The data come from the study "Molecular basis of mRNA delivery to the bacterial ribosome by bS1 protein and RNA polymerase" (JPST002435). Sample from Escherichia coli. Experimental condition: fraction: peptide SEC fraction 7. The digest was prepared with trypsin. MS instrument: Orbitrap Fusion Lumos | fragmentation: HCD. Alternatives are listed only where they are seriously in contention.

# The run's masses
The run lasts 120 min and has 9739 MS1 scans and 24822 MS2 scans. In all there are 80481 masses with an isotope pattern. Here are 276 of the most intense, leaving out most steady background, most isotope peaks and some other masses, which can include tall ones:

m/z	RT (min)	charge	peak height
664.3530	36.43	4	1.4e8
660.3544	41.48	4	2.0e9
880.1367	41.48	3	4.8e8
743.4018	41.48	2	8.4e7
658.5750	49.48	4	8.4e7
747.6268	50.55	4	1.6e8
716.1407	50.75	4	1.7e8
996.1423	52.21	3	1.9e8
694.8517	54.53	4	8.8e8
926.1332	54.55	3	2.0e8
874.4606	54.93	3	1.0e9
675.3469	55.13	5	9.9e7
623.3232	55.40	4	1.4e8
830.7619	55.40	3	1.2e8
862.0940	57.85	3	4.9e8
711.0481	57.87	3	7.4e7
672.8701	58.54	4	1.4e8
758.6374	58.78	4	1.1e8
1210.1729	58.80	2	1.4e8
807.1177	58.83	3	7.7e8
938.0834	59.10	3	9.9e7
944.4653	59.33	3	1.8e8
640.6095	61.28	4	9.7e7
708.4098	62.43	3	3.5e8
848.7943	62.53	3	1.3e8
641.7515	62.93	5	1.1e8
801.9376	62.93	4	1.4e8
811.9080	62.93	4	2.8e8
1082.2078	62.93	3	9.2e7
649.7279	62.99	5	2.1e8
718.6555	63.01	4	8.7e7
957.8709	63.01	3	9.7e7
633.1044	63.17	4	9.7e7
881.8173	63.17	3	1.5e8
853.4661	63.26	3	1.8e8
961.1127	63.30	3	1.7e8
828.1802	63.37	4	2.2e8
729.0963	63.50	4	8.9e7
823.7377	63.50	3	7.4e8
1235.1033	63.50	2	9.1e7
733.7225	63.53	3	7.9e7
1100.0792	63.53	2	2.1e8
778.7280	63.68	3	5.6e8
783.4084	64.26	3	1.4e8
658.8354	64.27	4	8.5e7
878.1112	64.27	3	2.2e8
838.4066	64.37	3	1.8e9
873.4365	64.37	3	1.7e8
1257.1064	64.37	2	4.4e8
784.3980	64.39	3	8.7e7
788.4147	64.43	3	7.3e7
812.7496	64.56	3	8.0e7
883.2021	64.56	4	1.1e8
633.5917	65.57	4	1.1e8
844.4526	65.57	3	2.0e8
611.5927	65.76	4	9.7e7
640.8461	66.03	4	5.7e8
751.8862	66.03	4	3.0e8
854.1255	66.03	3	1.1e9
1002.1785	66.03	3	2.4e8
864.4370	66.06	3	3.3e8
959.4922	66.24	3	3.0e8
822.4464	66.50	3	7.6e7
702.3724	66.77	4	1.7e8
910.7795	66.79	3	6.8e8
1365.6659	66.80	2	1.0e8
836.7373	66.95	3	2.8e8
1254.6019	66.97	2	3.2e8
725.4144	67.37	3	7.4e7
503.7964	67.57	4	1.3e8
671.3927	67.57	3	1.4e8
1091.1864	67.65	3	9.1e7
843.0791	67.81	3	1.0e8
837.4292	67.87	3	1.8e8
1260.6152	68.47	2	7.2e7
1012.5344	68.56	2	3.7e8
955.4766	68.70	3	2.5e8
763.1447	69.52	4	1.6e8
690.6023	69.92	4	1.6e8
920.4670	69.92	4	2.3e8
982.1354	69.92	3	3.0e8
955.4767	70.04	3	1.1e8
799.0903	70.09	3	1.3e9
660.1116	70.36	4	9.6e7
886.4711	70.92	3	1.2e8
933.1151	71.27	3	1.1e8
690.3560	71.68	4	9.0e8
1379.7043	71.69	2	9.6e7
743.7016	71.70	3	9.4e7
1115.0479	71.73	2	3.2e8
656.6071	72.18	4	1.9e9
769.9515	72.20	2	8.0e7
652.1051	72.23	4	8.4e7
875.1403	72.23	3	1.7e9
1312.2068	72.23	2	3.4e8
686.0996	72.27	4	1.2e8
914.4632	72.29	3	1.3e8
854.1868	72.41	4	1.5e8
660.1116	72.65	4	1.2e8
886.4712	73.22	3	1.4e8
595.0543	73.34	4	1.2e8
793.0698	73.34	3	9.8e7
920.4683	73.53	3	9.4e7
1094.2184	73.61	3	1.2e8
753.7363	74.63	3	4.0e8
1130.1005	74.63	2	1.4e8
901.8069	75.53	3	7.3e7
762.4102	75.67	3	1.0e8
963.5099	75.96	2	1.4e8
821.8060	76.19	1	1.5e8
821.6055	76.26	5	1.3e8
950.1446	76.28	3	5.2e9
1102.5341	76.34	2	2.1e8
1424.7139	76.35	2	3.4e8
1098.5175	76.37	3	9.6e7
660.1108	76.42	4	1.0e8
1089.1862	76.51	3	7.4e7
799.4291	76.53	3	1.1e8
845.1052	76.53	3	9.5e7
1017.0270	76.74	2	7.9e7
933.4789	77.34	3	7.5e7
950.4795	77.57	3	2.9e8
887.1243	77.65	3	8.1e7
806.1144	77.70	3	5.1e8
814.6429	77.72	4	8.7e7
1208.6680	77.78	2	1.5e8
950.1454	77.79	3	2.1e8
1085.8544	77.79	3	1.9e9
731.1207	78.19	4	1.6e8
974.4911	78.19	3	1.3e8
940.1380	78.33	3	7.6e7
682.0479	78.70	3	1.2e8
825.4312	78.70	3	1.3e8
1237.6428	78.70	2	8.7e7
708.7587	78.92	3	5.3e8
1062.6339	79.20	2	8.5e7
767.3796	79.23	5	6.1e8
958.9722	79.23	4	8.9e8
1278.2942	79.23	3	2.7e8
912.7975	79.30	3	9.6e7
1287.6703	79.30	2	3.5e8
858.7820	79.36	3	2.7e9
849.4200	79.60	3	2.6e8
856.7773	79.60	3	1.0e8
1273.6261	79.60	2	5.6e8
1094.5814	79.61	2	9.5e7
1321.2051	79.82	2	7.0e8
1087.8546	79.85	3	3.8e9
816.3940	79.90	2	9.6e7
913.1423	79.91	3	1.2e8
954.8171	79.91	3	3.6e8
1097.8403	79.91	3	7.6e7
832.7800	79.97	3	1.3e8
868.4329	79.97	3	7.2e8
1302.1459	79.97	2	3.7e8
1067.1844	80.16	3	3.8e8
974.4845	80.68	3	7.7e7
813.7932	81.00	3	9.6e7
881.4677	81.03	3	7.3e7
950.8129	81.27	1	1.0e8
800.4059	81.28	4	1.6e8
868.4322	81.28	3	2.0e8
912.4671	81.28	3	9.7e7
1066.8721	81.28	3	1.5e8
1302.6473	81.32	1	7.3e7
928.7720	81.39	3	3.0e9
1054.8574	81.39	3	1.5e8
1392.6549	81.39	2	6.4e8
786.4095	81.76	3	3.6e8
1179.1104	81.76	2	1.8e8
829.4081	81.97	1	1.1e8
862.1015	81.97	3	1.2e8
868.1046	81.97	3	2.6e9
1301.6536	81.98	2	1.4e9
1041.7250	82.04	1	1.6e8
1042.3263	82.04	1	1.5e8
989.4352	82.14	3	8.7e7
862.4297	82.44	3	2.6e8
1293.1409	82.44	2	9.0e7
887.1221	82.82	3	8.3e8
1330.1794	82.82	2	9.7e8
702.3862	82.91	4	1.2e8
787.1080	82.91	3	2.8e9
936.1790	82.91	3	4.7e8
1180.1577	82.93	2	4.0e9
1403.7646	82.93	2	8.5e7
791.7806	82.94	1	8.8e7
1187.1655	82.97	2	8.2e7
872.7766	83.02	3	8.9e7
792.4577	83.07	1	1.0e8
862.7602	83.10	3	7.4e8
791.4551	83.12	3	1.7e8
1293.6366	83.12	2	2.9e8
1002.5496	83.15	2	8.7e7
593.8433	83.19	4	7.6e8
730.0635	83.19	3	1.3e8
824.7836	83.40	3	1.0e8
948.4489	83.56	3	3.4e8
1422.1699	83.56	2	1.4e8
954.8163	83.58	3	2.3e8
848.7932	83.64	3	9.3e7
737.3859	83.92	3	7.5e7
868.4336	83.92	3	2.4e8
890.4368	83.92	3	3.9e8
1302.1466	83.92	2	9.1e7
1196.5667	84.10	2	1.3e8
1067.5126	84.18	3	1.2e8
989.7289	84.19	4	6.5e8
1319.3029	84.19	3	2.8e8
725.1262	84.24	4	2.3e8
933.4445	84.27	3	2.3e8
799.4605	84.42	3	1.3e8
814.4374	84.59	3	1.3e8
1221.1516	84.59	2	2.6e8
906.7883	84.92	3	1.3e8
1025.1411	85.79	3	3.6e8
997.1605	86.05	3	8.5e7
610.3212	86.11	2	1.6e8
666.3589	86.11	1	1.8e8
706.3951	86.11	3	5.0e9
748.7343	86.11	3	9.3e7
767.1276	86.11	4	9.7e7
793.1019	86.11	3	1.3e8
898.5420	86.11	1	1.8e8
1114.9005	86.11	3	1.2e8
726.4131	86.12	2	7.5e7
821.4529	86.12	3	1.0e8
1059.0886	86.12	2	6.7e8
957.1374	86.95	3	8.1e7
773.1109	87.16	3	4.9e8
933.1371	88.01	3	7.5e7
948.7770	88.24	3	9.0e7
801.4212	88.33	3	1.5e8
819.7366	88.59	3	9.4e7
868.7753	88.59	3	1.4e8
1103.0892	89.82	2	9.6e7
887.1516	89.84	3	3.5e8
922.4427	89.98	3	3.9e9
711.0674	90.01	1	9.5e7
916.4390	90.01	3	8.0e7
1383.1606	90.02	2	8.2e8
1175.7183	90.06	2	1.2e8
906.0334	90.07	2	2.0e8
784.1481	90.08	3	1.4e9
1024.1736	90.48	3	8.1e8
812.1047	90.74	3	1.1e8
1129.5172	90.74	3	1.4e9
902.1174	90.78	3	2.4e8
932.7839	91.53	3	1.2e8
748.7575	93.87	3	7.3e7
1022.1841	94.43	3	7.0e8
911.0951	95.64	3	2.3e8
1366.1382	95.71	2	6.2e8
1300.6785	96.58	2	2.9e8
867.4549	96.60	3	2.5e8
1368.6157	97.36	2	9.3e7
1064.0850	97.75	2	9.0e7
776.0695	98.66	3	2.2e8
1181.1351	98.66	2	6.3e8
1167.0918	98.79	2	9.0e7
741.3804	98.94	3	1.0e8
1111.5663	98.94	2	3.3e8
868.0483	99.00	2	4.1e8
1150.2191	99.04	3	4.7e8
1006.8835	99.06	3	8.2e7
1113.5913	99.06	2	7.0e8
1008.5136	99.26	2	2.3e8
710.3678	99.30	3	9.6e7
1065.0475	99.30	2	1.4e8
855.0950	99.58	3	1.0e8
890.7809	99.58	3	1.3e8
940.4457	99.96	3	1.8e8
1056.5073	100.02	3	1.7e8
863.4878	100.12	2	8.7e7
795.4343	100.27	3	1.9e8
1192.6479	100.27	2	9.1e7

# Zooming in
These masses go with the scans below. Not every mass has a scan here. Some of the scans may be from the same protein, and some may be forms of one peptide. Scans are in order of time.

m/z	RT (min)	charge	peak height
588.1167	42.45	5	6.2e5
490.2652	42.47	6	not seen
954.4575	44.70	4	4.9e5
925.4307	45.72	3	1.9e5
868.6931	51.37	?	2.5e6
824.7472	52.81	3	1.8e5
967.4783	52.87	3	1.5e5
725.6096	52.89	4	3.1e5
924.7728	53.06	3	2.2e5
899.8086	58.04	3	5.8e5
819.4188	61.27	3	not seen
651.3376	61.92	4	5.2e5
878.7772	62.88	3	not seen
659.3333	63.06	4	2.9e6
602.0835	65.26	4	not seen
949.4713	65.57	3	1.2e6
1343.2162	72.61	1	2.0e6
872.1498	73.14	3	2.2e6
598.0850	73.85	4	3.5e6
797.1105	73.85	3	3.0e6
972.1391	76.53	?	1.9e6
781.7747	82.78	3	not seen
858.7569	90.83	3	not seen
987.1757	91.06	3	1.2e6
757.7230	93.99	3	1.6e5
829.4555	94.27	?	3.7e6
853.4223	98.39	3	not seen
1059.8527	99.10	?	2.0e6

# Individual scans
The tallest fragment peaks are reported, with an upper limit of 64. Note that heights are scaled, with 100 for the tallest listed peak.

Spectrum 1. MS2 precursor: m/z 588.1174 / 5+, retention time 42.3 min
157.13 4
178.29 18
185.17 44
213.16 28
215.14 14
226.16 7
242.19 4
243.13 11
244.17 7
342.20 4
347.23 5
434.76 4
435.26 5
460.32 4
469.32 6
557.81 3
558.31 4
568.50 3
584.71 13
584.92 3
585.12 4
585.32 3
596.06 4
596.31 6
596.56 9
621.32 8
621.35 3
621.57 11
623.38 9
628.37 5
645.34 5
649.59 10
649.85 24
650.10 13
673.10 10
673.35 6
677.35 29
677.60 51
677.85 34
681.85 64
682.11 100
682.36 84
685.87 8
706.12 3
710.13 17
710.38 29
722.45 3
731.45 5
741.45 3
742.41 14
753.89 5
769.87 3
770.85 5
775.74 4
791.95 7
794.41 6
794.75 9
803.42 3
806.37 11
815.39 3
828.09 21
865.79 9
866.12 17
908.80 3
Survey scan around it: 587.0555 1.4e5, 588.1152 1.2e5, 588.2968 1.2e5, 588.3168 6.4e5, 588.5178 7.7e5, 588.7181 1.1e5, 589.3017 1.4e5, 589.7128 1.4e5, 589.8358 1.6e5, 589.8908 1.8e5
Peptide: VLEITGPHSYEQVLEHVHHYVPKPK
Conf.: 99%
Source protein: Ribosomal protein uS12 methylthiotransferase RimO (rimO, P0AEI5)
Annotated peaks:
ion	m/z
a2	185.17
y11-NH3++ M+1	677.85
y11-NH3++	677.35
b2	213.16
y21+++	828.09
y22+++ M+1	866.12
y12++	742.41
parent-NH3^5	584.71
y22+++	865.79
y20+++ M+1	794.75
y11++	685.87
y2	244.17
y2-H2O	226.16
y13++	791.95
y4	469.32
y20+++	794.41
y6	731.45
y7++	434.76
parent-NH3^5 M+2	585.12
b3	342.20
parent-NH3^5 M+3	585.32
y10++	621.35
parent-NH3^5 M+1	584.92
y23+++	908.80

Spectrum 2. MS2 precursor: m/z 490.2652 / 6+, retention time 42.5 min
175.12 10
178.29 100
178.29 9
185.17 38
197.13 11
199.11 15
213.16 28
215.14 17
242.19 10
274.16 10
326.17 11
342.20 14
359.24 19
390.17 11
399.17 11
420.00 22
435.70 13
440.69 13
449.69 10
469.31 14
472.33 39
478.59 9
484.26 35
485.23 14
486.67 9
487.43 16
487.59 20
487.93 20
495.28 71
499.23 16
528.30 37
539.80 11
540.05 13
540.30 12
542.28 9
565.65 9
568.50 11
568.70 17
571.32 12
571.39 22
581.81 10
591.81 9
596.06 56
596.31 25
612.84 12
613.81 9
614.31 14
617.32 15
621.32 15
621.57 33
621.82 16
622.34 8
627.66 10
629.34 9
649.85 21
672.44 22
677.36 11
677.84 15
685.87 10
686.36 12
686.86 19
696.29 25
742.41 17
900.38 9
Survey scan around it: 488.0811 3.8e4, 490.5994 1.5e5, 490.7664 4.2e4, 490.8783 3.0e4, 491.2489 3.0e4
The same neutral mass as scan 1, in a different charge state and at about the same time. Shared peaks include that scan's b2, b3, y4, y11++ and y12++.
Peptide: VLEITGPHSYEQVLEHVHHYVPKPK
Conf.: 90%
Source protein: Ribosomal protein uS12 methylthiotransferase RimO (rimO, P0AEI5)
Annotated peaks:
ion	m/z
y12+++	495.28
a2	185.17
y13+++	528.30
b2	213.16
parent-NH3^6 M+1	487.59
y12++	742.41
parent-NH3^6	487.43
b12++	677.84
y4	469.31
b3	342.20
y10-NH3++	612.84
y11-NH3++	677.36
y11++	685.87
b11++	613.81

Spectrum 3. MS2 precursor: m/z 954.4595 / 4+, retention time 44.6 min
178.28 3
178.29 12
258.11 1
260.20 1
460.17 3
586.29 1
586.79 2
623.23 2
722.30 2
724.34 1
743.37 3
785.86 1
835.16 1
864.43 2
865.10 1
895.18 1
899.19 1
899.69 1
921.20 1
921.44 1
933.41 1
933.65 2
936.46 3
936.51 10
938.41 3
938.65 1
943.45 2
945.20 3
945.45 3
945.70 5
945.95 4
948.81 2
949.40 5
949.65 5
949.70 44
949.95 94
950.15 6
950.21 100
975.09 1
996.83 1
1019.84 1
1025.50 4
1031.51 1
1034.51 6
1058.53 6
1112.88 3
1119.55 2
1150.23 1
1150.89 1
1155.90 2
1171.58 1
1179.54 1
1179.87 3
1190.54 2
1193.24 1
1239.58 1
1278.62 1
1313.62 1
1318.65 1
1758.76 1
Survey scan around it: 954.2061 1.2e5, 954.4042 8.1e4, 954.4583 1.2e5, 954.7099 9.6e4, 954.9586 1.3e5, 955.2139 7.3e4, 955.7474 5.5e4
Peptide: no reliable match

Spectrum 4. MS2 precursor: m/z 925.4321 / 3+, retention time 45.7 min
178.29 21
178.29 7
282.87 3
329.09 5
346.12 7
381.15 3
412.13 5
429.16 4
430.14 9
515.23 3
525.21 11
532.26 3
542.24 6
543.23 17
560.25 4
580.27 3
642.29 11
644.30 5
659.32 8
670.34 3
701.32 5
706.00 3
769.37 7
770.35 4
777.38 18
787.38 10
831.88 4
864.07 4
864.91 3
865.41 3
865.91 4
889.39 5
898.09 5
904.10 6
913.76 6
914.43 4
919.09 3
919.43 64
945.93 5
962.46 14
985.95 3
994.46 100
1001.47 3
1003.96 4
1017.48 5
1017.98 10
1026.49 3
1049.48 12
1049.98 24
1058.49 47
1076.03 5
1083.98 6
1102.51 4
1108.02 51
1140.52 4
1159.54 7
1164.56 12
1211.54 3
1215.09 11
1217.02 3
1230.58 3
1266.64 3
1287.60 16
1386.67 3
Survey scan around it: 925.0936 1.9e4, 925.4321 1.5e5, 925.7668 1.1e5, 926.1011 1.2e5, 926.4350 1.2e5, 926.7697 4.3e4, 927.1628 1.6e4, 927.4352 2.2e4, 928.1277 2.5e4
Peptide: QGC(cam)TIVQPLDM(ox)EVGAGTSHPMTC(cam)LR
Conf.: 99%
Source protein: Glycine--tRNA ligase alpha subunit (glyQ, P00960)
Annotated peaks:
ion	m/z
y18++	994.46
parent-H2O+++	919.43
y20++	1108.02
y19++	1058.49
y19-NH3++	1049.98
y6	777.38
b5-NH3	543.23
y12	1287.60
y18-CH4SO++	962.46
y19-H2O++	1049.48
y21++	1164.56
b6-NH3	642.29
y22++	1215.09
b7	787.38
b4-NH3	430.14
b6	659.32
y10	1159.54
b7-H2O	769.37
b3	346.12
b5-H2O	542.24
parent-CH4SO+++	904.10
y12++	644.30
y16++	889.39
int. PLDM(ox)EV	701.32
b3-NH3	329.09
y17++	945.93
y20-CH4SO++	1076.03
b5	560.25
y7	914.43
y9	1102.51
b7-NH3	770.35
b4-H2O	429.16
y15++	831.88
y19-CH4SO++	1026.49
y8	1001.47
y18-NH3++	985.95
y11	1230.58
y4-NH3	532.26
y13	1386.67
y10++	580.27

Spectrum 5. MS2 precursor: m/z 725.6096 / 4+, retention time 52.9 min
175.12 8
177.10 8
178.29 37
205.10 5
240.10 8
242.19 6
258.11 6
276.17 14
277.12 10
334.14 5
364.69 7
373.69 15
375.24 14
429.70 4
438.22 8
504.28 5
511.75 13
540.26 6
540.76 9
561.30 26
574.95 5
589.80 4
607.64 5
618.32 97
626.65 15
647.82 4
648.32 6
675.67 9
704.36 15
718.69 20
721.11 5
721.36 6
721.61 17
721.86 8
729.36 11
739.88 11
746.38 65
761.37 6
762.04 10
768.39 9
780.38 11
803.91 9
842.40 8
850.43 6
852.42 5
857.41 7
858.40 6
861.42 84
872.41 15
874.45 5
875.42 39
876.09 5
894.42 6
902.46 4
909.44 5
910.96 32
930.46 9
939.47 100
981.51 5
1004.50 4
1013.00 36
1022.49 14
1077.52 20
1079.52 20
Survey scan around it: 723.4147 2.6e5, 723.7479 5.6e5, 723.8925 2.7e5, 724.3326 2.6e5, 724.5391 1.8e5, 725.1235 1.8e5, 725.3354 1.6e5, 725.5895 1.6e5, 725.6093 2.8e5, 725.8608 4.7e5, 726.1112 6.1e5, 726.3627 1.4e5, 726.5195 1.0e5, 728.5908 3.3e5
Peptide: EDRLDKDPPDLIAGADVGFEQGGEVTR
Conf.: 99%
Source protein: Endonuclease V (nfi, P68741)
Annotated peaks:
ion	m/z
b18++	939.47
y6	618.32
b16++	861.42
y7	746.38
y8	875.42
b19++	1013.00
b17++	910.96
y5	561.30
b20++	1077.52
y10	1079.52
b20+++	718.69
parent-NH3++++ M+1	721.61
b18+++	626.65
b7	872.41
b12++	704.36
y7++	373.69
y2	276.17
y3	375.24
y9	1022.49
y9++	511.75
b13++	739.88
y7-NH3	729.36
b22+++	780.38
int. FE	277.12
b19+++	675.67
b14++	768.39
b18-H2O++	930.46
b15++	803.91
int. GF-CO	177.10
y8++	438.22
b24+++	842.40
y1	175.12
int. EQ-H2O	240.10
parent-NH3++++ M+2	721.86
y7-H2O++	364.69
y8-H2O	857.41
int. EQ	258.11
parent-NH3++++	721.36
y10++	540.26
y8-NH3	858.40
b21+++	761.37
b11++ M+1	648.32
int. GFE	334.14
b17+++	607.64
b16-H2O++	852.42
y4	504.28
int. GF	205.10
parent-H2O++++	721.11
y8-NH3++	429.70
y11++	589.80
b11++	647.82

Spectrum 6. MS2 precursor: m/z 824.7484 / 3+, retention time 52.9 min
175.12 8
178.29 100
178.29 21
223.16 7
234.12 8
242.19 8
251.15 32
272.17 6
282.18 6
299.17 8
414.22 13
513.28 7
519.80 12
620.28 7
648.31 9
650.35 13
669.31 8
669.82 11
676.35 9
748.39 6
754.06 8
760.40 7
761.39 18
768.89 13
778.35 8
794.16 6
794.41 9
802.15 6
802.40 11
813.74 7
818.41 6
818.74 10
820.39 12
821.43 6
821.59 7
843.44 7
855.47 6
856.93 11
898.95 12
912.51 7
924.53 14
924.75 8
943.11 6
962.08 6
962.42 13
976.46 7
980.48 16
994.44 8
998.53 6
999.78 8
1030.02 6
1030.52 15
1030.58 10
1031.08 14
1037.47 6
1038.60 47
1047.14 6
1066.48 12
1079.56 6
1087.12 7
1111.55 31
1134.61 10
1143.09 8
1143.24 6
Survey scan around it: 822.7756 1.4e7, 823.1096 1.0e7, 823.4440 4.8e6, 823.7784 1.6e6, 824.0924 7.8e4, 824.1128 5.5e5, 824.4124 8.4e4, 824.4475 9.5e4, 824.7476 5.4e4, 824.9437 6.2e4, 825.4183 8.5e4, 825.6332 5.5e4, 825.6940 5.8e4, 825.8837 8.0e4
Peptide: LHYVYPYPHVDDVIPLM(ox)AEGK
Conf.: 90%
Source protein: Ribosomal protein uS12 methylthiotransferase RimO (rimO, P0AEI5)
Annotated peaks:
ion	m/z
b2	251.15
y19++	1111.55
y7	761.39
y17++	980.48
y18++ M+1	1030.52
b3	414.22
y14++	768.89
y16++	898.95
parent-H2O+++	818.74
b5	676.35
a2	223.16
b4	513.28
y18++	1030.02
y19-CH4SO++	1079.56

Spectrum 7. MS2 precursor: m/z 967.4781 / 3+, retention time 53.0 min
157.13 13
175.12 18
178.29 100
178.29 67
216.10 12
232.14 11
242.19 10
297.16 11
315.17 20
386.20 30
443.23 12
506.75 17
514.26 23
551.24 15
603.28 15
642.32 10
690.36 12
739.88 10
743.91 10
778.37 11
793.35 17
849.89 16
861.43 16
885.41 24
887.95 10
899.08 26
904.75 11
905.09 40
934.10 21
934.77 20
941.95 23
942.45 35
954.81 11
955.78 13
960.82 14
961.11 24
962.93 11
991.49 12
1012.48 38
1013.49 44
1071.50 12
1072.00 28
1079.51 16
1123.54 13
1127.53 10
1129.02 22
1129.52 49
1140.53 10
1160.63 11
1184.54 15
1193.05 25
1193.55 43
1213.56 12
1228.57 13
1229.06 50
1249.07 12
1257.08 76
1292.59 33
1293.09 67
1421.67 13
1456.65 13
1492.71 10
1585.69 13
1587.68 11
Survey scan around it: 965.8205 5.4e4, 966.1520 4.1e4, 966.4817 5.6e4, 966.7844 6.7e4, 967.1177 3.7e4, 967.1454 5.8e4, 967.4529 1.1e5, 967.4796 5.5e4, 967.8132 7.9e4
Peptide: EDRLDKDPPDLIAGADVGFEQGGEVTR isolated at M+1
Conf.: 85%
Source protein: Endonuclease V (nfi, P68741)
Annotated peaks:
ion	m/z
b4	514.26
y1	175.12
y10	1079.51
b16++	861.43
y14	1421.67
y15	1492.71
b13++	739.88

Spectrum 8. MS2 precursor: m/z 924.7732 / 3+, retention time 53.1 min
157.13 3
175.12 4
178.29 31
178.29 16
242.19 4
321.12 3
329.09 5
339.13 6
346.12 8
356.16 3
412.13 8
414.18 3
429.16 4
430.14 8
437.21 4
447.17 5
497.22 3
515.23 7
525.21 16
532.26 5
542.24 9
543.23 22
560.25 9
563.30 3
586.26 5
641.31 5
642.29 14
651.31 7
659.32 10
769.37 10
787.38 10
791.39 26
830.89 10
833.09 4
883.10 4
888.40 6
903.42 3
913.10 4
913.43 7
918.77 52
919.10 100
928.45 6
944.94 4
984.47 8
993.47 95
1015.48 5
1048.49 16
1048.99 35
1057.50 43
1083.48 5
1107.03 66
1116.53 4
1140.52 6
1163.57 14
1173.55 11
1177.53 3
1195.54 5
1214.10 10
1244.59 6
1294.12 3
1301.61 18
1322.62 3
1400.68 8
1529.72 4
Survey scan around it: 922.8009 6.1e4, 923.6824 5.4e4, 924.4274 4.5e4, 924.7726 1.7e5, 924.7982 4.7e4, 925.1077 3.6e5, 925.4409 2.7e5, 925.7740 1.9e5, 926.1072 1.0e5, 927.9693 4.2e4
Against scan 4, this peptide measures about 1.98 Da lighter. The peaks in common include scan 4's b3, b5, b6 and b7. Shifted by that mass, divided by the ion's charge: that scan's y15++ to 830.89, y16++ to 888.40, y17++ to 944.94, y18++ to 993.47, y19++ to 1057.50.
Peptide: QGC(cam)TIVQPLDMEVGAGTSHPMTC(pam)LR
Conf.: 70%
Source protein: Glycine--tRNA ligase alpha subunit (glyQ, P00960), if the peptide is right
Annotated peaks:
ion	m/z
parent-NH3+++	919.10
y18++	993.47
y20++	1107.03
parent-H2O+++	918.77
y19++	1057.50
y19-NH3++	1048.99
y6	791.39
b5-NH3	543.23
y12	1301.61
y19-H2O++	1048.49
b6-NH3	642.29
y21++	1163.57
y10	1173.55
y22++	1214.10
y15++	830.89
b7-H2O	769.37
b6	659.32
b7	787.38
b5	560.25
b5-H2O	542.24
y13	1400.68
y18-H2O++	984.47
b4-NH3	430.14
b3	346.12
y12++	651.31
y16++	888.40
y7	928.45
y11	1244.59
b4	447.17
y8	1015.48
b6-H2O	641.31
int. PLDME	586.26
b3-NH3	329.09
a5	532.26
y9	1116.53
b4-H2O	429.16
y17++	944.94
y1	175.12
y14	1529.72
y23++	1294.12
y24++	1322.62
y4	563.30

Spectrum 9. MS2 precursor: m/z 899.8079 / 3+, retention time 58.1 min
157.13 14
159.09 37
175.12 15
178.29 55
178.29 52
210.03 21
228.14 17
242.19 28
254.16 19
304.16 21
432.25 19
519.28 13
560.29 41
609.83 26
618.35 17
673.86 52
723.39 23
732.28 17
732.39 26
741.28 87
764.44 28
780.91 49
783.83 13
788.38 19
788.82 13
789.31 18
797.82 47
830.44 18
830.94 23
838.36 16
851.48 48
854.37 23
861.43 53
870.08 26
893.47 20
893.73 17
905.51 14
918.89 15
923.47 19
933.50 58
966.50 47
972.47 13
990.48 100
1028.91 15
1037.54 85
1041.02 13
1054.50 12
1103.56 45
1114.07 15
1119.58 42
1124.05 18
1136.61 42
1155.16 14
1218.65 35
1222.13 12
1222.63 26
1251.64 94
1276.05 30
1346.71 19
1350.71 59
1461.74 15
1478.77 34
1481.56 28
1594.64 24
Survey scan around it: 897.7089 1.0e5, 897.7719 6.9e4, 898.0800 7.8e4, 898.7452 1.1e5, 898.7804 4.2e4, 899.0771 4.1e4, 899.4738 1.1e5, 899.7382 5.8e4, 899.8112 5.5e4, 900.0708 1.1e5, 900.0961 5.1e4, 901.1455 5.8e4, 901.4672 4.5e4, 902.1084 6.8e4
Peptide: PRPPMPASVWVQVDVADSPHLIER isolated at M+1
Conf.: 90%
Source protein: Glycine cleavage system transcriptional repressor (gcvR, P0A9I3)
Annotated peaks:
ion	m/z
y11	1251.64
y9	1037.54
y12	1350.71
b9	933.50
b12++	673.86
b14++	780.91
y7	851.48
y8	966.50
b10	1119.58
y10	1136.61
b10++	560.29
immonium W	159.09
b11	1218.65
y13	1478.77
y6	764.44
b11++	609.83
y22++ M+1	1222.63
b15++ M+1	830.94
b13++	723.39
y2	304.16
parent-H2O+++	893.47
b2	254.16
b17++	923.47
b12	1346.71
b15++	830.44
int. VQ	228.14
y13-NH3	1461.74
y1	175.12
a9	905.51
y9++	519.28
y22++	1222.13

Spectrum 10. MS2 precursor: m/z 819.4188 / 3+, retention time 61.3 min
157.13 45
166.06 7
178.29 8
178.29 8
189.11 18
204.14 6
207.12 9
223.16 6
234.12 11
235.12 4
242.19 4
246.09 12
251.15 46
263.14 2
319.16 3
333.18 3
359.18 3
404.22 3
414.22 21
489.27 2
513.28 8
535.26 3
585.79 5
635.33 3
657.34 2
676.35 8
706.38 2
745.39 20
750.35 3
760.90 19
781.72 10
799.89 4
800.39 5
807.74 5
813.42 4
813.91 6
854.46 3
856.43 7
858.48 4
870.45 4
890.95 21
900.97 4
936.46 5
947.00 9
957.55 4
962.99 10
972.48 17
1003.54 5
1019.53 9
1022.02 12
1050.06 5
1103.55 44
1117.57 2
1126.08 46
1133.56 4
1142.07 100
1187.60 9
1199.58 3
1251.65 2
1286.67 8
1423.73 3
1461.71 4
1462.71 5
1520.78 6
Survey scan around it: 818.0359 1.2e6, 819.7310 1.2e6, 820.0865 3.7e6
Against scan 6, this peptide measures about 15.99 Da lighter. Recurring here: that scan's b2, b3, b4 and b5. Shifted by that mass, divided by the ion's charge: that scan's y7 to 745.39, y14++ to 760.90, y16++ to 890.95, y17++ to 972.48, y18++ to 1022.02.
Peptide: LHYVYPYPHVDDVIPLMAEGK
Conf.: 99%
Source protein: Ribosomal protein uS12 methylthiotransferase RimO (rimO, P0AEI5)
Annotated peaks:
ion	m/z
b2	251.15
y19++	1103.55
y16++	890.95
b3	414.22
y7	745.39
y14++	760.90
y17++	972.48
y18++	1022.02
y20+++	781.72
y11	1187.60
b5	676.35
b4	513.28
y12	1286.67
b14++	856.43
y2	204.14
y14	1520.78
a2	223.16
b13++ M+1	800.39
b7	936.46
b9++	585.79
parent-H2O+++	813.42
b13++	799.89
y9	957.55
y8	858.48
int. PH	235.12
y4	404.22
b12++	750.35
b10++	635.33
y5	535.26
y13	1423.73
y3	333.18
int. YV	263.14

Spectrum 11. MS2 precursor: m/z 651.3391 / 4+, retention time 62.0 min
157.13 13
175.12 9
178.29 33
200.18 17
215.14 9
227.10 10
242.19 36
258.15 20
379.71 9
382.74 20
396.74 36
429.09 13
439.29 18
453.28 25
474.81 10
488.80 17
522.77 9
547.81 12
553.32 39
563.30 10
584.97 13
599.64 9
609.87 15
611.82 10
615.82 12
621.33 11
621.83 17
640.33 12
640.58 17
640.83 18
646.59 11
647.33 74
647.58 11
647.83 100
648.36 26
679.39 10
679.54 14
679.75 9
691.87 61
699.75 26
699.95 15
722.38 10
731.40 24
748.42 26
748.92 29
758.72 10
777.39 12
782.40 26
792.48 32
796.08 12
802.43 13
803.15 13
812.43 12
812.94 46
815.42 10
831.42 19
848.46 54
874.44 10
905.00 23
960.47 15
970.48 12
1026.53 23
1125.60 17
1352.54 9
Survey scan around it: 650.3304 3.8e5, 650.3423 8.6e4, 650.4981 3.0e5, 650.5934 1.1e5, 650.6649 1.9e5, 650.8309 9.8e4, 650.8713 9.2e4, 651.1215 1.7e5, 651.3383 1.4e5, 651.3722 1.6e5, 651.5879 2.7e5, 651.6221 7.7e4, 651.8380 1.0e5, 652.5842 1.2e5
Peptide: unassigned

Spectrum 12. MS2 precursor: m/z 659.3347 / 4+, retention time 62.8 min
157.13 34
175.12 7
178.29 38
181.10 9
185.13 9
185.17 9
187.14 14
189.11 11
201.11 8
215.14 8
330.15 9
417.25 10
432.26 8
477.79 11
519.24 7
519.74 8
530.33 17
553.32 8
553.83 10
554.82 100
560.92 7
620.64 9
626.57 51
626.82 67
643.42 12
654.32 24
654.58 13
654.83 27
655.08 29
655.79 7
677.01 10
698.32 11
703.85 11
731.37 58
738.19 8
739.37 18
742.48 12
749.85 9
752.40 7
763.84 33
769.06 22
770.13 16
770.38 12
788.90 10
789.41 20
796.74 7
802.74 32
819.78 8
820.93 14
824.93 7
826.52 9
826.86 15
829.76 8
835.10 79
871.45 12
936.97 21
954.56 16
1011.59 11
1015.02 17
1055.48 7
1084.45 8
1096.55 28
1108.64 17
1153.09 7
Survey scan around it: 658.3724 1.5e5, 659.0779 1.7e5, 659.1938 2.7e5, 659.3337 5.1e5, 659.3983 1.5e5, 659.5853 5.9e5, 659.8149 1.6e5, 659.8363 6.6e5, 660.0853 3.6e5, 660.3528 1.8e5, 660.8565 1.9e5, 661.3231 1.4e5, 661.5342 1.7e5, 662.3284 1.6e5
Peptide: MPTIYGVMTHEEHPGPDVLLLER
Conf.: 99%
Source protein: Uncharacterized protein YcbJ (ycbJ, P0AB04)
Annotated peaks:
ion	m/z
y10++	554.82
y22+++	835.10
y22++++ M+1	626.82
y19+++	731.37
y22++++	626.57
b13++	763.84
y21+++	802.74
parent-NH3++++	655.08
y19++	1096.55
parent-H2O++++	654.83
y20+++	769.06
y16++	936.97
y10	1108.64
y4	530.33
y18++	1015.02
y8	954.56
y14++	820.93
int. TI-CO	187.14
y15++	871.45
y5	643.42
y6	742.48
y9	1011.59
y8++	477.79
y18+++	677.01
y3	417.25
b3	330.15
int. TI	215.14
a2	201.11
y1	175.12
b15+++	560.92
y13++	752.40
y20++	1153.09

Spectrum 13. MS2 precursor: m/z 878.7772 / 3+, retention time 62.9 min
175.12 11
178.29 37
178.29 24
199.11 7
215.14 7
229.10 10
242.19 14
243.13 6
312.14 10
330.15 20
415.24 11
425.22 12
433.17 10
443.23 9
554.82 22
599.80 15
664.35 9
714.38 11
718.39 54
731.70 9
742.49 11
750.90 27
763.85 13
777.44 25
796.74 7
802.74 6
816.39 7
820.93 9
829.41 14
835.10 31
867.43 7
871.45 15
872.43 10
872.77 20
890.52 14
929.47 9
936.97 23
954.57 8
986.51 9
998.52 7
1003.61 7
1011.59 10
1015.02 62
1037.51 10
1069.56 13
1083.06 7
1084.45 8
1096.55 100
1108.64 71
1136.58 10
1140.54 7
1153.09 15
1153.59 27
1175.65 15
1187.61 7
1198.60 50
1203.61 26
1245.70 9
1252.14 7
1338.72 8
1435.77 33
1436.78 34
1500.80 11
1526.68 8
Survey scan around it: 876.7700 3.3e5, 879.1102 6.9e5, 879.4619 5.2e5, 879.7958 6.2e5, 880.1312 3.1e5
Same neutral mass as scan 12, at another charge and at about the same time. Recurring here: scan 12's y14++, y15++, y16++, y18++, y19++, y20++, y21+++ and y22+++.
Peptide: MPTIYGVMTHEEHPGPDVLLLER
Conf.: 99%
Source protein: Uncharacterized protein YcbJ (ycbJ, P0AB04)
Annotated peaks:
ion	m/z
y19++	1096.55
y10	1108.64
y18++	1015.02
y22+++	835.10
y20++ M+1	1153.59
y21++	1203.61
y16++	936.97
y10++	554.82
b3	330.15
parent-H2O+++	872.77
y15++	871.45
y20++	1153.09
b13++	763.85
b4-H2O	425.22
y1	175.12
a4	415.24
y6	742.49
y9	1011.59
b3-H2O	312.14
b2	229.10
y11	1245.70
y17++	986.51
b4	443.23
y14++	820.93
b13	1526.68
y8	954.57
y22++	1252.14
int. TI	215.14
int. PT	199.11
int. LE	243.13
y21+++	802.74

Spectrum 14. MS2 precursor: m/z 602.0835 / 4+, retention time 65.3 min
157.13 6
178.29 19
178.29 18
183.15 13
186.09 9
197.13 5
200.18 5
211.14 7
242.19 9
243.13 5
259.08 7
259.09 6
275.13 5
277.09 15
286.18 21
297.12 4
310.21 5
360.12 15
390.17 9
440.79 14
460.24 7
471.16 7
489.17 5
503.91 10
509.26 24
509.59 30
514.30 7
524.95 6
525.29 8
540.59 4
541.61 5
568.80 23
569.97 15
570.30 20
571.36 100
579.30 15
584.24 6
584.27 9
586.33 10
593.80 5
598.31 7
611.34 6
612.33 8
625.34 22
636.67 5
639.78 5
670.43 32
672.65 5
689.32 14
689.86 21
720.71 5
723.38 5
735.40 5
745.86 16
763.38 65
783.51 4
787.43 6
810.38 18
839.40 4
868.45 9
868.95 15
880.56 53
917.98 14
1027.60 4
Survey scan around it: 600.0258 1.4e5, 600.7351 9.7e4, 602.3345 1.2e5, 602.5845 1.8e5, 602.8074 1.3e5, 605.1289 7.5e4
Peptide: HKGPLNVFENIEM(ox)PLVPVLSR
Conf.: 90%
Source protein: DNA polymerase I (polA, P00582)
Annotated peaks:
ion	m/z
y5	571.36
b13++	763.38
y8	880.56
y6	670.43
b13+++ M+1	509.59
b13+++	509.26
b10++	568.80
b11++	625.34
y5++	286.18
b12++	689.86
b15+++	579.30
int. EM(ox)	277.09
b15++ M+1	868.95
y8++	440.79
b16++	917.98
int. PL-CO	183.15
b15++	868.45
int. IEM(ox)	390.17
b16+++	612.33
y9++	514.30
b12+++	460.24
int. EM(ox)-H2O	259.08
int. PL	211.14
int. VP	197.13
int. IE	243.13
int. PLV	310.21
b14+++	541.61
y9	1027.60
y7	783.51

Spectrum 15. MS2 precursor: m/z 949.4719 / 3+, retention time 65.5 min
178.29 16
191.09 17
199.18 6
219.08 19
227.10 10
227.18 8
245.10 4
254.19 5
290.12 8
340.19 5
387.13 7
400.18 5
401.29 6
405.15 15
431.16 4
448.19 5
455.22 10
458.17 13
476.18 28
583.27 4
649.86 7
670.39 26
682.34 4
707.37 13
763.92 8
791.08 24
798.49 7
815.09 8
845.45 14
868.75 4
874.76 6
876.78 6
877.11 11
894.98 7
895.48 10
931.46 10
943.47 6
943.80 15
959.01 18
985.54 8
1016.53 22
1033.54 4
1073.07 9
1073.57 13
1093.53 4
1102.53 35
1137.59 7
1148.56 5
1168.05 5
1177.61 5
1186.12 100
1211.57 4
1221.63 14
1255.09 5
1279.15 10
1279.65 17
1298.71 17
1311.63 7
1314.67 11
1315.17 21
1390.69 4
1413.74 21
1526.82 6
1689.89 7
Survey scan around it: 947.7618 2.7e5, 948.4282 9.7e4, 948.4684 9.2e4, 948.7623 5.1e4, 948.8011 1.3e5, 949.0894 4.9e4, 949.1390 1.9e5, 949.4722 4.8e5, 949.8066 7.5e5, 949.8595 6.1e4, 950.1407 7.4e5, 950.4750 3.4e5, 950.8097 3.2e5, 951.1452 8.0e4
Peptide: SMADAPEIDGAVYLN(deam)GETNVKPGDILR
Conf.: 99%
Source protein: Ribosomal protein uS12 methylthiotransferase RimO (rimO, P0AEI5)
Annotated peaks:
ion	m/z
y22++	1186.12
b5	476.18
y6	670.39
y19++	1016.53
y25++ M+1	1315.17
y13	1413.74
b2	219.08
y18++	959.01
a2	191.09
y24++ M+1	1279.65
y12	1298.71
b4	405.15
parent-NH3+++	943.80
y15++	845.45
y23++	1221.63
b5-H2O	458.17
y13++	707.37
y20++ M+1	1073.57
y25+++ M+1	877.11
y25++	1314.67
y16++ M+1	895.48
y24++	1279.15
int. PE	227.10
int. PEID	455.22
y20++	1073.07
y14++	763.92
int. IL	227.18
b3	290.12
y16++	894.98
y7	798.49
b4-H2O	387.13
y15	1689.89
y21++	1137.59
y12++	649.86
y14	1526.82
y25+++	876.78
y3	401.29
int. IL-CO	199.18
parent-H2O+++	943.47
a5	448.19
int. PEI	340.19
y22-NH3++	1177.61
int. PEIDGA	583.27

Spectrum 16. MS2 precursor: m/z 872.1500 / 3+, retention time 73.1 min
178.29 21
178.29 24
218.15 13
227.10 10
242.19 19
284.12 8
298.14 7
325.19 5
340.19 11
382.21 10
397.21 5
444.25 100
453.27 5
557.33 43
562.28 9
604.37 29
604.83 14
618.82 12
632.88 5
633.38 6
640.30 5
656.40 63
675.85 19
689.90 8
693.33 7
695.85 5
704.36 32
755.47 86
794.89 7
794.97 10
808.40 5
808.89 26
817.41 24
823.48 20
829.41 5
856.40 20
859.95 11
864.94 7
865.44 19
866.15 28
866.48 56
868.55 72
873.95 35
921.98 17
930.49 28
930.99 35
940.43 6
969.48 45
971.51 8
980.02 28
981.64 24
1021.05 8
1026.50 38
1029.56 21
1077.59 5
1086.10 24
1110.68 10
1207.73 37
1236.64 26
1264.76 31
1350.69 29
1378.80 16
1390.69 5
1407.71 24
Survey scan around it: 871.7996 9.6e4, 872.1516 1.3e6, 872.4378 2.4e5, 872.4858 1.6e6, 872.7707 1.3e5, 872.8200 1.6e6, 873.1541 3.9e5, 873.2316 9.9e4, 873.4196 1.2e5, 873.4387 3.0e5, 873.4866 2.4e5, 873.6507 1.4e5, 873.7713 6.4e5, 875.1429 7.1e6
Peptide: LGQEQHYLGPLNGPELLVVLPEAK
Conf.: 99%
Source protein: Uncharacterized protein YigA (yigA, P23305)
Annotated peaks:
ion	m/z
y4	444.25
y7	755.47
y8	868.55
y6	656.40
parent-NH3+++	866.48
b8	969.48
y5	557.33
b9	1026.50
y11	1207.73
b17++ M+1	930.99
b16++	873.95
b13++	704.36
y12	1264.76
b12	1350.69
y11++	604.37
b17++	930.49
b18++	980.02
parent-H2O+++	866.15
b11	1236.64
b15-NH3++	808.89
y9	981.64
b20++	1086.10
b13	1407.71
b15++	817.41
b19++	1029.56
b7	856.40
y16++	823.48
b16-NH3++	865.44
b12++	675.85
b17-NH3++	921.98
y13	1378.80
y2	218.15
b11++	618.82
int. PEL	340.19
int. PE	227.10
y15++	794.97
y10	1110.68
int. GPLN	382.21
b10++	562.28
b18-NH3++	971.51
b19-NH3++	1021.05
y13++	689.90
int. GPE	284.12
int. PEA	298.14
b6	693.33
b16-H2O++	864.94
y12++ M+1	633.38
int. GPEL	397.21
b13-NH3++	695.85
b20-NH3++	1077.59
int. PLN	325.19
int. PELL	453.27
b15-H2O++	808.40
b13-NH3	1390.69
y12++	632.88

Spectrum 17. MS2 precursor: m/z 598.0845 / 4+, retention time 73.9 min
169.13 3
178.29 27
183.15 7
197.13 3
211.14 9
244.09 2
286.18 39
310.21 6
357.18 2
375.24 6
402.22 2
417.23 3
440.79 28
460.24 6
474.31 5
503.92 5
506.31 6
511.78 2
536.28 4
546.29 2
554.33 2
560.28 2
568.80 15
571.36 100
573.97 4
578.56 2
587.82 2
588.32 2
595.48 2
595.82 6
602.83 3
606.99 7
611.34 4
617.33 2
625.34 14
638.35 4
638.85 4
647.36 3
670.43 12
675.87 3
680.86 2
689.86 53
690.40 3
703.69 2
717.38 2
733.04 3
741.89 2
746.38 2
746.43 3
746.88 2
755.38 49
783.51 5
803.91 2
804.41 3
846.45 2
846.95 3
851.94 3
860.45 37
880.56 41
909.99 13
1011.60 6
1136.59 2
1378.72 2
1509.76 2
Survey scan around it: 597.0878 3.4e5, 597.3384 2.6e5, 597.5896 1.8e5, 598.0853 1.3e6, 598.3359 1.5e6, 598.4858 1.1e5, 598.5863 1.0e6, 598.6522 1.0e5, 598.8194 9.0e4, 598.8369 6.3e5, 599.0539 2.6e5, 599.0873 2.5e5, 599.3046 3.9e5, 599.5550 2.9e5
Compared with scan 14, the neutral mass is about 16.00 Da lighter. Shared peaks include that scan's b12++, b12+++, y5, y5++, y6, y7, y8 and y8++. Moved by the same mass, divided by the ion's charge: scan 14's b13++ to 755.38, b13+++ to 503.92, b14+++ to 536.28, b15++ to 860.45, b15+++ to 573.97.
Peptide: HKGPLNVFENIEMPLVPVLSR
Conf.: 99%
Source protein: DNA polymerase I (polA, P00582)
Annotated peaks:
ion	m/z
y5	571.36
b12++	689.86
b13++	755.38
y8	880.56
y5++	286.18
b15++	860.45
y8++	440.79
b10++	568.80
b11++	625.34
b16++	909.99
y6	670.43
int. PL	211.14
b16+++	606.99
int. PL-CO	183.15
int. PLV	310.21
y9++	506.31
b12+++	460.24
y9	1011.60
y3	375.24
y4	474.31
b13+++	503.92
y7	783.51
b14+++	536.28
b15+++	573.97
b7	746.43
b14++ M+1	804.41
int. VP	197.13
b6	647.36
b11+++	417.23
int. VP-CO	169.13
b15-NH3++	851.94
int. EN	244.09
b13-H2O++ M+1	746.88
b10	1136.59
b14++	803.91
b12-H2O++	680.86
y5-NH3	554.33
b12	1378.72
int. ENI	357.18
b13-H2O++	746.38
b9++	511.78
b10-NH3++	560.28
b4-H2O	402.22
b13	1509.76

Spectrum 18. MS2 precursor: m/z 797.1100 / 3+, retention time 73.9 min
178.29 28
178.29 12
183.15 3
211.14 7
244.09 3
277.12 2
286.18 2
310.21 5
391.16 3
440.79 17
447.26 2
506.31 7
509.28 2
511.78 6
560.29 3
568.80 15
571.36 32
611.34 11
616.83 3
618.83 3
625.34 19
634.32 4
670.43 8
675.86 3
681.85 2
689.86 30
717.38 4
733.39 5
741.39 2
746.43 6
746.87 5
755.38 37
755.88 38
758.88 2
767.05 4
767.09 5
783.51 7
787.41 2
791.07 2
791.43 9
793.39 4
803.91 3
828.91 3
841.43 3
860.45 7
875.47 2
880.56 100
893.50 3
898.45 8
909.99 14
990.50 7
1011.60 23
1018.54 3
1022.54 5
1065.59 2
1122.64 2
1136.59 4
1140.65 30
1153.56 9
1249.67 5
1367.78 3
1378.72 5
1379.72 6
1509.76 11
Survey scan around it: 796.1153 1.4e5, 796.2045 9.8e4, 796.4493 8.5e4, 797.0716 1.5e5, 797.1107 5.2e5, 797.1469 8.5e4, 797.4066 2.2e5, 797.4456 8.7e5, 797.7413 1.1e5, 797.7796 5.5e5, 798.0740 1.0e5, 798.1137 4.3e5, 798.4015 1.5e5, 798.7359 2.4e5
Same neutral mass as scan 17, at another charge and at about the same time. The peaks in common include that scan's y5, y5++, y6, y7, y8, y8++, y9 and y9++.
Peptide: HKGPLNVFENIEMPLVPVLSR
Conf.: 99%
Source protein: DNA polymerase I (polA, P00582)
Annotated peaks:
ion	m/z
y8	880.56
b13++ M+1	755.88
b13++	755.38
y5	571.36
y10	1140.65
b12++	689.86
y9	1011.60
b11++	625.34
y8++	440.79
b10++	568.80
b16++	909.99
b13	1509.76
parent-NH3+++	791.43
y6	670.43
int. PL	211.14
b15++	860.45
y9++	506.31
y7	783.51
b9++	511.78
b12 M+1	1379.72
b7	746.43
b13-NH3++	746.87
b11	1249.67
b9	1022.54
int. PLV	310.21
b12	1378.72
b10	1136.59
int. FEN	391.16
b8	893.50
int. EN	244.09
int. PL-CO	183.15
b14++	803.91
b10-NH3++	560.29
b11-NH3++	616.83
y12	1367.78
y5++	286.18
int. FE	277.12
y10-H2O	1122.64
b8++	447.26

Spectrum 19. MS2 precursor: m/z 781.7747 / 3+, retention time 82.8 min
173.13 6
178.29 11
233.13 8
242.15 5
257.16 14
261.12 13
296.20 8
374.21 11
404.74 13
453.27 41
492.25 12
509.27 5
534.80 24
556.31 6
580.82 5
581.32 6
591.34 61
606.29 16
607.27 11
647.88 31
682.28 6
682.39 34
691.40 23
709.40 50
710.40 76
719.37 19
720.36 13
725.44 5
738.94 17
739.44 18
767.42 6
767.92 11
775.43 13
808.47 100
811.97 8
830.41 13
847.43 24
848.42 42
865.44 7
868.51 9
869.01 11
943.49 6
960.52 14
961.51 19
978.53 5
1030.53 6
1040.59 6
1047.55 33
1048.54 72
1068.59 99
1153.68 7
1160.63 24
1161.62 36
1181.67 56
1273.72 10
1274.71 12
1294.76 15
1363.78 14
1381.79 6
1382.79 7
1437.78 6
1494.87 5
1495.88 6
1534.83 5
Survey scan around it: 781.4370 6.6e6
Peptide: no peptide assigned

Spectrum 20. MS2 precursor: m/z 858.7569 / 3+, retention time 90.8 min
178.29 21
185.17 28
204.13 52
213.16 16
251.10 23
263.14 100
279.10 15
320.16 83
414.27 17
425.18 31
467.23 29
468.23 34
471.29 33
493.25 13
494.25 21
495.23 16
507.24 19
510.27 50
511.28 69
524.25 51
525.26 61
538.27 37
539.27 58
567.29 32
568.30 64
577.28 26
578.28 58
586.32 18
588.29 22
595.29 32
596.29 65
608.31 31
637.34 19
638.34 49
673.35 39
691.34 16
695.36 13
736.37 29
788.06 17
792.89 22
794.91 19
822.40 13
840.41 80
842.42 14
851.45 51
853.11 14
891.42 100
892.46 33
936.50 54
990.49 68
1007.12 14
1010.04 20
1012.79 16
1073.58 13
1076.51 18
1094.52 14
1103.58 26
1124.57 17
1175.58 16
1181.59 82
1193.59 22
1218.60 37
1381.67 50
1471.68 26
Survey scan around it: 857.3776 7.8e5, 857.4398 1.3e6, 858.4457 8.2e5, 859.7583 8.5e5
Peptide: LAM(ox)YIQGVDSVYDLVW(diox)SDGPLGK
Conf.: 90%
Source protein: Glycine--tRNA ligase alpha subunit (glyQ, P00960)
Annotated peaks:
ion	m/z
y8	891.42
y9	990.49
y2	204.13
y12	1381.67
y7	673.35
y11	1218.60
y5	471.29
b8	892.46
b5	608.31
a4	467.23
b6	736.37
b13	1471.68
y10	1103.58
b11	1193.59
b10-H2O	1076.51
y6	586.32
y4	414.27
b11-H2O	1175.58
y12++	691.34
b4	495.23
b10	1094.52

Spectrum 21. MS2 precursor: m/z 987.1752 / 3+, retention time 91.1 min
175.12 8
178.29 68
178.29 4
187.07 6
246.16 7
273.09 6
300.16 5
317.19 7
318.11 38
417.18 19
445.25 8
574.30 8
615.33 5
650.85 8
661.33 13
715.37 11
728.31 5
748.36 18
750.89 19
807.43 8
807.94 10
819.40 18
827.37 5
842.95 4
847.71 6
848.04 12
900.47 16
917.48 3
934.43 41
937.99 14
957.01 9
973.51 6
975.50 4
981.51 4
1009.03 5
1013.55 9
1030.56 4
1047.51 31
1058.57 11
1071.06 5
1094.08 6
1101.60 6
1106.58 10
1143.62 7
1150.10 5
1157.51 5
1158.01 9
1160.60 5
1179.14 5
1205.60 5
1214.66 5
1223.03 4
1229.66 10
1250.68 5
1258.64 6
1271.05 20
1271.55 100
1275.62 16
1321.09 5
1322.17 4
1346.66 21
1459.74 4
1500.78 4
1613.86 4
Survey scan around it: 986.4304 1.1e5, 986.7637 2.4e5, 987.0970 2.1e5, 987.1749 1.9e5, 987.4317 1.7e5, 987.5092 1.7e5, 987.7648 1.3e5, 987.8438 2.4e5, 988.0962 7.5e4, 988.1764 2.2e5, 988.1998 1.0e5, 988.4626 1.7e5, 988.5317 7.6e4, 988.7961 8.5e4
Peptide: AFLNDKLDLAQAEAIADLIDASSEQAAR
Conf.: 99%
Source protein: tRNA modification GTPase MnmE (mnmE, Q8XB41)
Annotated peaks:
ion	m/z
y9	934.43
y10	1047.51
y13	1346.66
b14++	750.89
y7	748.36
y8	819.40
b17++	900.47
y12	1275.62
y6	661.33
b13++	715.37
b15++ M+1	807.94
b21++	1106.58
b11	1229.66
b18++	957.01
b19++	1013.55
b12++	650.85
y1	175.12
y4	445.25
y5	574.30
b15++	807.43
y3	317.19
y2	246.16
b10	1101.60
y11	1160.60
b20++	1071.06
b22++	1150.10
b11++	615.33
int. DLA	300.16
b9	1030.56
y14	1459.74
parent-NH3+++	981.51
b15	1613.86
b14	1500.78
b16++	842.95
b25++	1322.17
b8	917.48
Probably co-isolated: DAMVPMGGLLC(cam)MKDDSFFDVYTEC(cam)R [z=3] - b2 187.07, b3 318.11, b4 417.18, y5 728.31, y6 827.37

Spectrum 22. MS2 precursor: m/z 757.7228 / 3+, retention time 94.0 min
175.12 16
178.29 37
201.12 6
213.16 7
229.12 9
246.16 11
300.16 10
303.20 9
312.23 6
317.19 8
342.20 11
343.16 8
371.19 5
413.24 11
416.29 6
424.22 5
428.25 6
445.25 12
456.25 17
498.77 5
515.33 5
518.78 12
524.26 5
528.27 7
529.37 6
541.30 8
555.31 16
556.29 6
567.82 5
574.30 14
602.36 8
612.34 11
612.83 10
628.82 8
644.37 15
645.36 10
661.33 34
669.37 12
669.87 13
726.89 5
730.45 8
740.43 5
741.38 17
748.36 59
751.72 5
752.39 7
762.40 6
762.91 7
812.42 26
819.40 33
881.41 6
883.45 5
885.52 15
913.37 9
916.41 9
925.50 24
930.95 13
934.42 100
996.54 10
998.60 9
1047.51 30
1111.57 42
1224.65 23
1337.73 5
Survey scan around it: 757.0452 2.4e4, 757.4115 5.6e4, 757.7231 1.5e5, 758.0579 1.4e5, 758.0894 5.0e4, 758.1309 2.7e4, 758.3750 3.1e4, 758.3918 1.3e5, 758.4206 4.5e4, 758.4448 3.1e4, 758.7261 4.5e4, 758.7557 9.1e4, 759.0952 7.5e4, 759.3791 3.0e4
Compared with scan 21, the neutral mass is about 688.36 Da lighter. Recurring here: scan 21's y3, y4, y5, y6, y7, y8, y9 and y10. Shifted by that mass: that scan's b8 to 229.12 (b2 here), b9 to 342.20 (b3 here), b10 to 413.24 (b4 here), b11 to 541.30 (b5 here), b14 to 812.42 (b8 here).
Peptide: LDLAQAEAIADLIDASSEQAAR
Conf.: 99%
Source protein: tRNA modification GTPase MnmE (mnmE, Q8XB41)
Annotated peaks:
ion	m/z
y9	934.42
y7	748.36
b11	1111.57
y6	661.33
y8	819.40
y10	1047.51
b8	812.42
b9	925.50
b12	1224.65
b7	741.38
y1	175.12
y5	574.30
y4	445.25
b4	413.24
b3	342.20
b6	612.34
y2	246.16
b10	996.54
int. DLA	300.16
b2	229.12
y9-H2O	916.41
b5	541.30
y3	317.19
y5-H2O	556.29
a2	201.12
parent-H2O+++	751.72
b13	1337.73
int. AIAD	371.19
y10++	524.26

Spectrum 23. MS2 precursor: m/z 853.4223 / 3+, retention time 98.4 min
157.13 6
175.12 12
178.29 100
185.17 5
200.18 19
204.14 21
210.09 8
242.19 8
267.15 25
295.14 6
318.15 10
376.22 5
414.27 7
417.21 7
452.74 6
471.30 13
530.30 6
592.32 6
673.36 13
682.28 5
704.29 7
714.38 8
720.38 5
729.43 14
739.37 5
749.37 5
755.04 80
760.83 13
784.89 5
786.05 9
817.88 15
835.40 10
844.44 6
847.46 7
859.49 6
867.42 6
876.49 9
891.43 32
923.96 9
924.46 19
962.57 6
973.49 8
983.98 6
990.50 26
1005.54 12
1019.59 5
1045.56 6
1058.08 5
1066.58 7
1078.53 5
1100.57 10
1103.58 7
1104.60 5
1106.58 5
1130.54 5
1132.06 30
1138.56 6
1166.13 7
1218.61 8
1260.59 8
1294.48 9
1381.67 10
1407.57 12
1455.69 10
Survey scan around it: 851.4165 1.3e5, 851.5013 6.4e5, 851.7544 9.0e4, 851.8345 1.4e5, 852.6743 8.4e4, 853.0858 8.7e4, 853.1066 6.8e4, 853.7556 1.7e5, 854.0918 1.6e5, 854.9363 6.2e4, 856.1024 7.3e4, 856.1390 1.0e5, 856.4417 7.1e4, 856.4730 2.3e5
Relative to scan 20, this peptide measures about 16.00 Da lighter. Recurring here: that scan's y4, y5, y7, y8, y9, y10, y11 and y12. Shifted by that mass: scan 20's b5 to 592.32, b6 to 720.38, b10 to 1078.53, b13 to 1455.69.
Peptide: LAMYIQGVDSVYDLVW(diox)SDGPLGK
Conf.: 90%
Source protein: Glycine--tRNA ligase alpha subunit (glyQ, P00960)
Annotated peaks:
ion	m/z
y8	891.43
y9	990.50
y2	204.14
y7	673.36
y5	471.30
b13	1455.69
y12	1381.67
b9-H2O	973.49
y11	1218.61
y10	1103.58
y4	414.27
y18++	983.98
b5	592.32
a2	157.13
b6	720.38
b10	1078.53

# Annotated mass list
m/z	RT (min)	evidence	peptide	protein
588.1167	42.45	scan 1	VLEITGPHSYEQVLEHVHHYVPKPK	rimO
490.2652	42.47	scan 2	VLEITGPHSYEQVLEHVHHYVPKPK	rimO
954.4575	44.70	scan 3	unknown	-
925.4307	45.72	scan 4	QGC(cam)TIVQPLDM(ox)EVGAGTSHPMTC(cam)LR	glyQ
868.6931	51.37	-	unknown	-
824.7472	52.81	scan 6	LHYVYPYPHVDDVIPLM(ox)AEGK	rimO
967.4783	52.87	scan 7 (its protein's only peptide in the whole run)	EDRLDKDPPDLIAGADVGFEQGGEVTR isolated at M+1	nfi (rests on one peptide)
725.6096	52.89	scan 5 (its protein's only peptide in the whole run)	EDRLDKDPPDLIAGADVGFEQGGEVTR	nfi (rests on one peptide)
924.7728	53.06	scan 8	QGC(cam)TIVQPLDMEVGAGTSHPMTC(pam)LR (uncertain)	glyQ, if the peptide is right
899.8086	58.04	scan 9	PRPPMPASVWVQVDVADSPHLIER isolated at M+1	gcvR
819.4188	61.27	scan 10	LHYVYPYPHVDDVIPLMAEGK	rimO
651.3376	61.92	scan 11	unknown	-
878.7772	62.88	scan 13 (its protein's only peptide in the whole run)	MPTIYGVMTHEEHPGPDVLLLER	ycbJ (rests on one peptide)
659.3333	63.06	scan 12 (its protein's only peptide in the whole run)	MPTIYGVMTHEEHPGPDVLLLER	ycbJ (rests on one peptide)
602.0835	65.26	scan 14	HKGPLNVFENIEM(ox)PLVPVLSR	polA
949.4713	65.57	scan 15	SMADAPEIDGAVYLN(deam)GETNVKPGDILR	rimO
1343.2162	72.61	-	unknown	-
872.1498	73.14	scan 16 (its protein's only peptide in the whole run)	LGQEQHYLGPLNGPELLVVLPEAK	yigA (rests on one peptide)
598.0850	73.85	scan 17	HKGPLNVFENIEMPLVPVLSR	polA
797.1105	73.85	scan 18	HKGPLNVFENIEMPLVPVLSR	polA
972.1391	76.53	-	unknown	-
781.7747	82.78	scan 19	unknown	-
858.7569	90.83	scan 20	LAM(ox)YIQGVDSVYDLVW(diox)SDGPLGK	glyQ
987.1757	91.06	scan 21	AFLNDKLDLAQAEAIADLIDASSEQAAR	mnmE
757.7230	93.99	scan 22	LDLAQAEAIADLIDASSEQAAR	mnmE
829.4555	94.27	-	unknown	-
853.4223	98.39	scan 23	LAMYIQGVDSVYDLVW(diox)SDGPLGK	glyQ
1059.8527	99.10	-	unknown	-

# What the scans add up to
- Scans 1, 2, 6, 10 and 15: 3 peptides of Ribosomal protein uS12 methylthiotransferase RimO (rimO, P0AEI5). These scans cover residues 97-121, 235-255 and 399-425 of its 441 residues.
- Scans 4, 20 and 23: 2 peptides of Glycine--tRNA ligase alpha subunit (glyQ, P00960). These scans cover residues 23-47 and 170-192 of its 303 residues. Scan 8 may belong here too.
- Scans 21 and 22: 2 peptides of tRNA modification GTPase MnmE (mnmE, Q8XB41). These scans cover residues 115-142 of its 454 residues.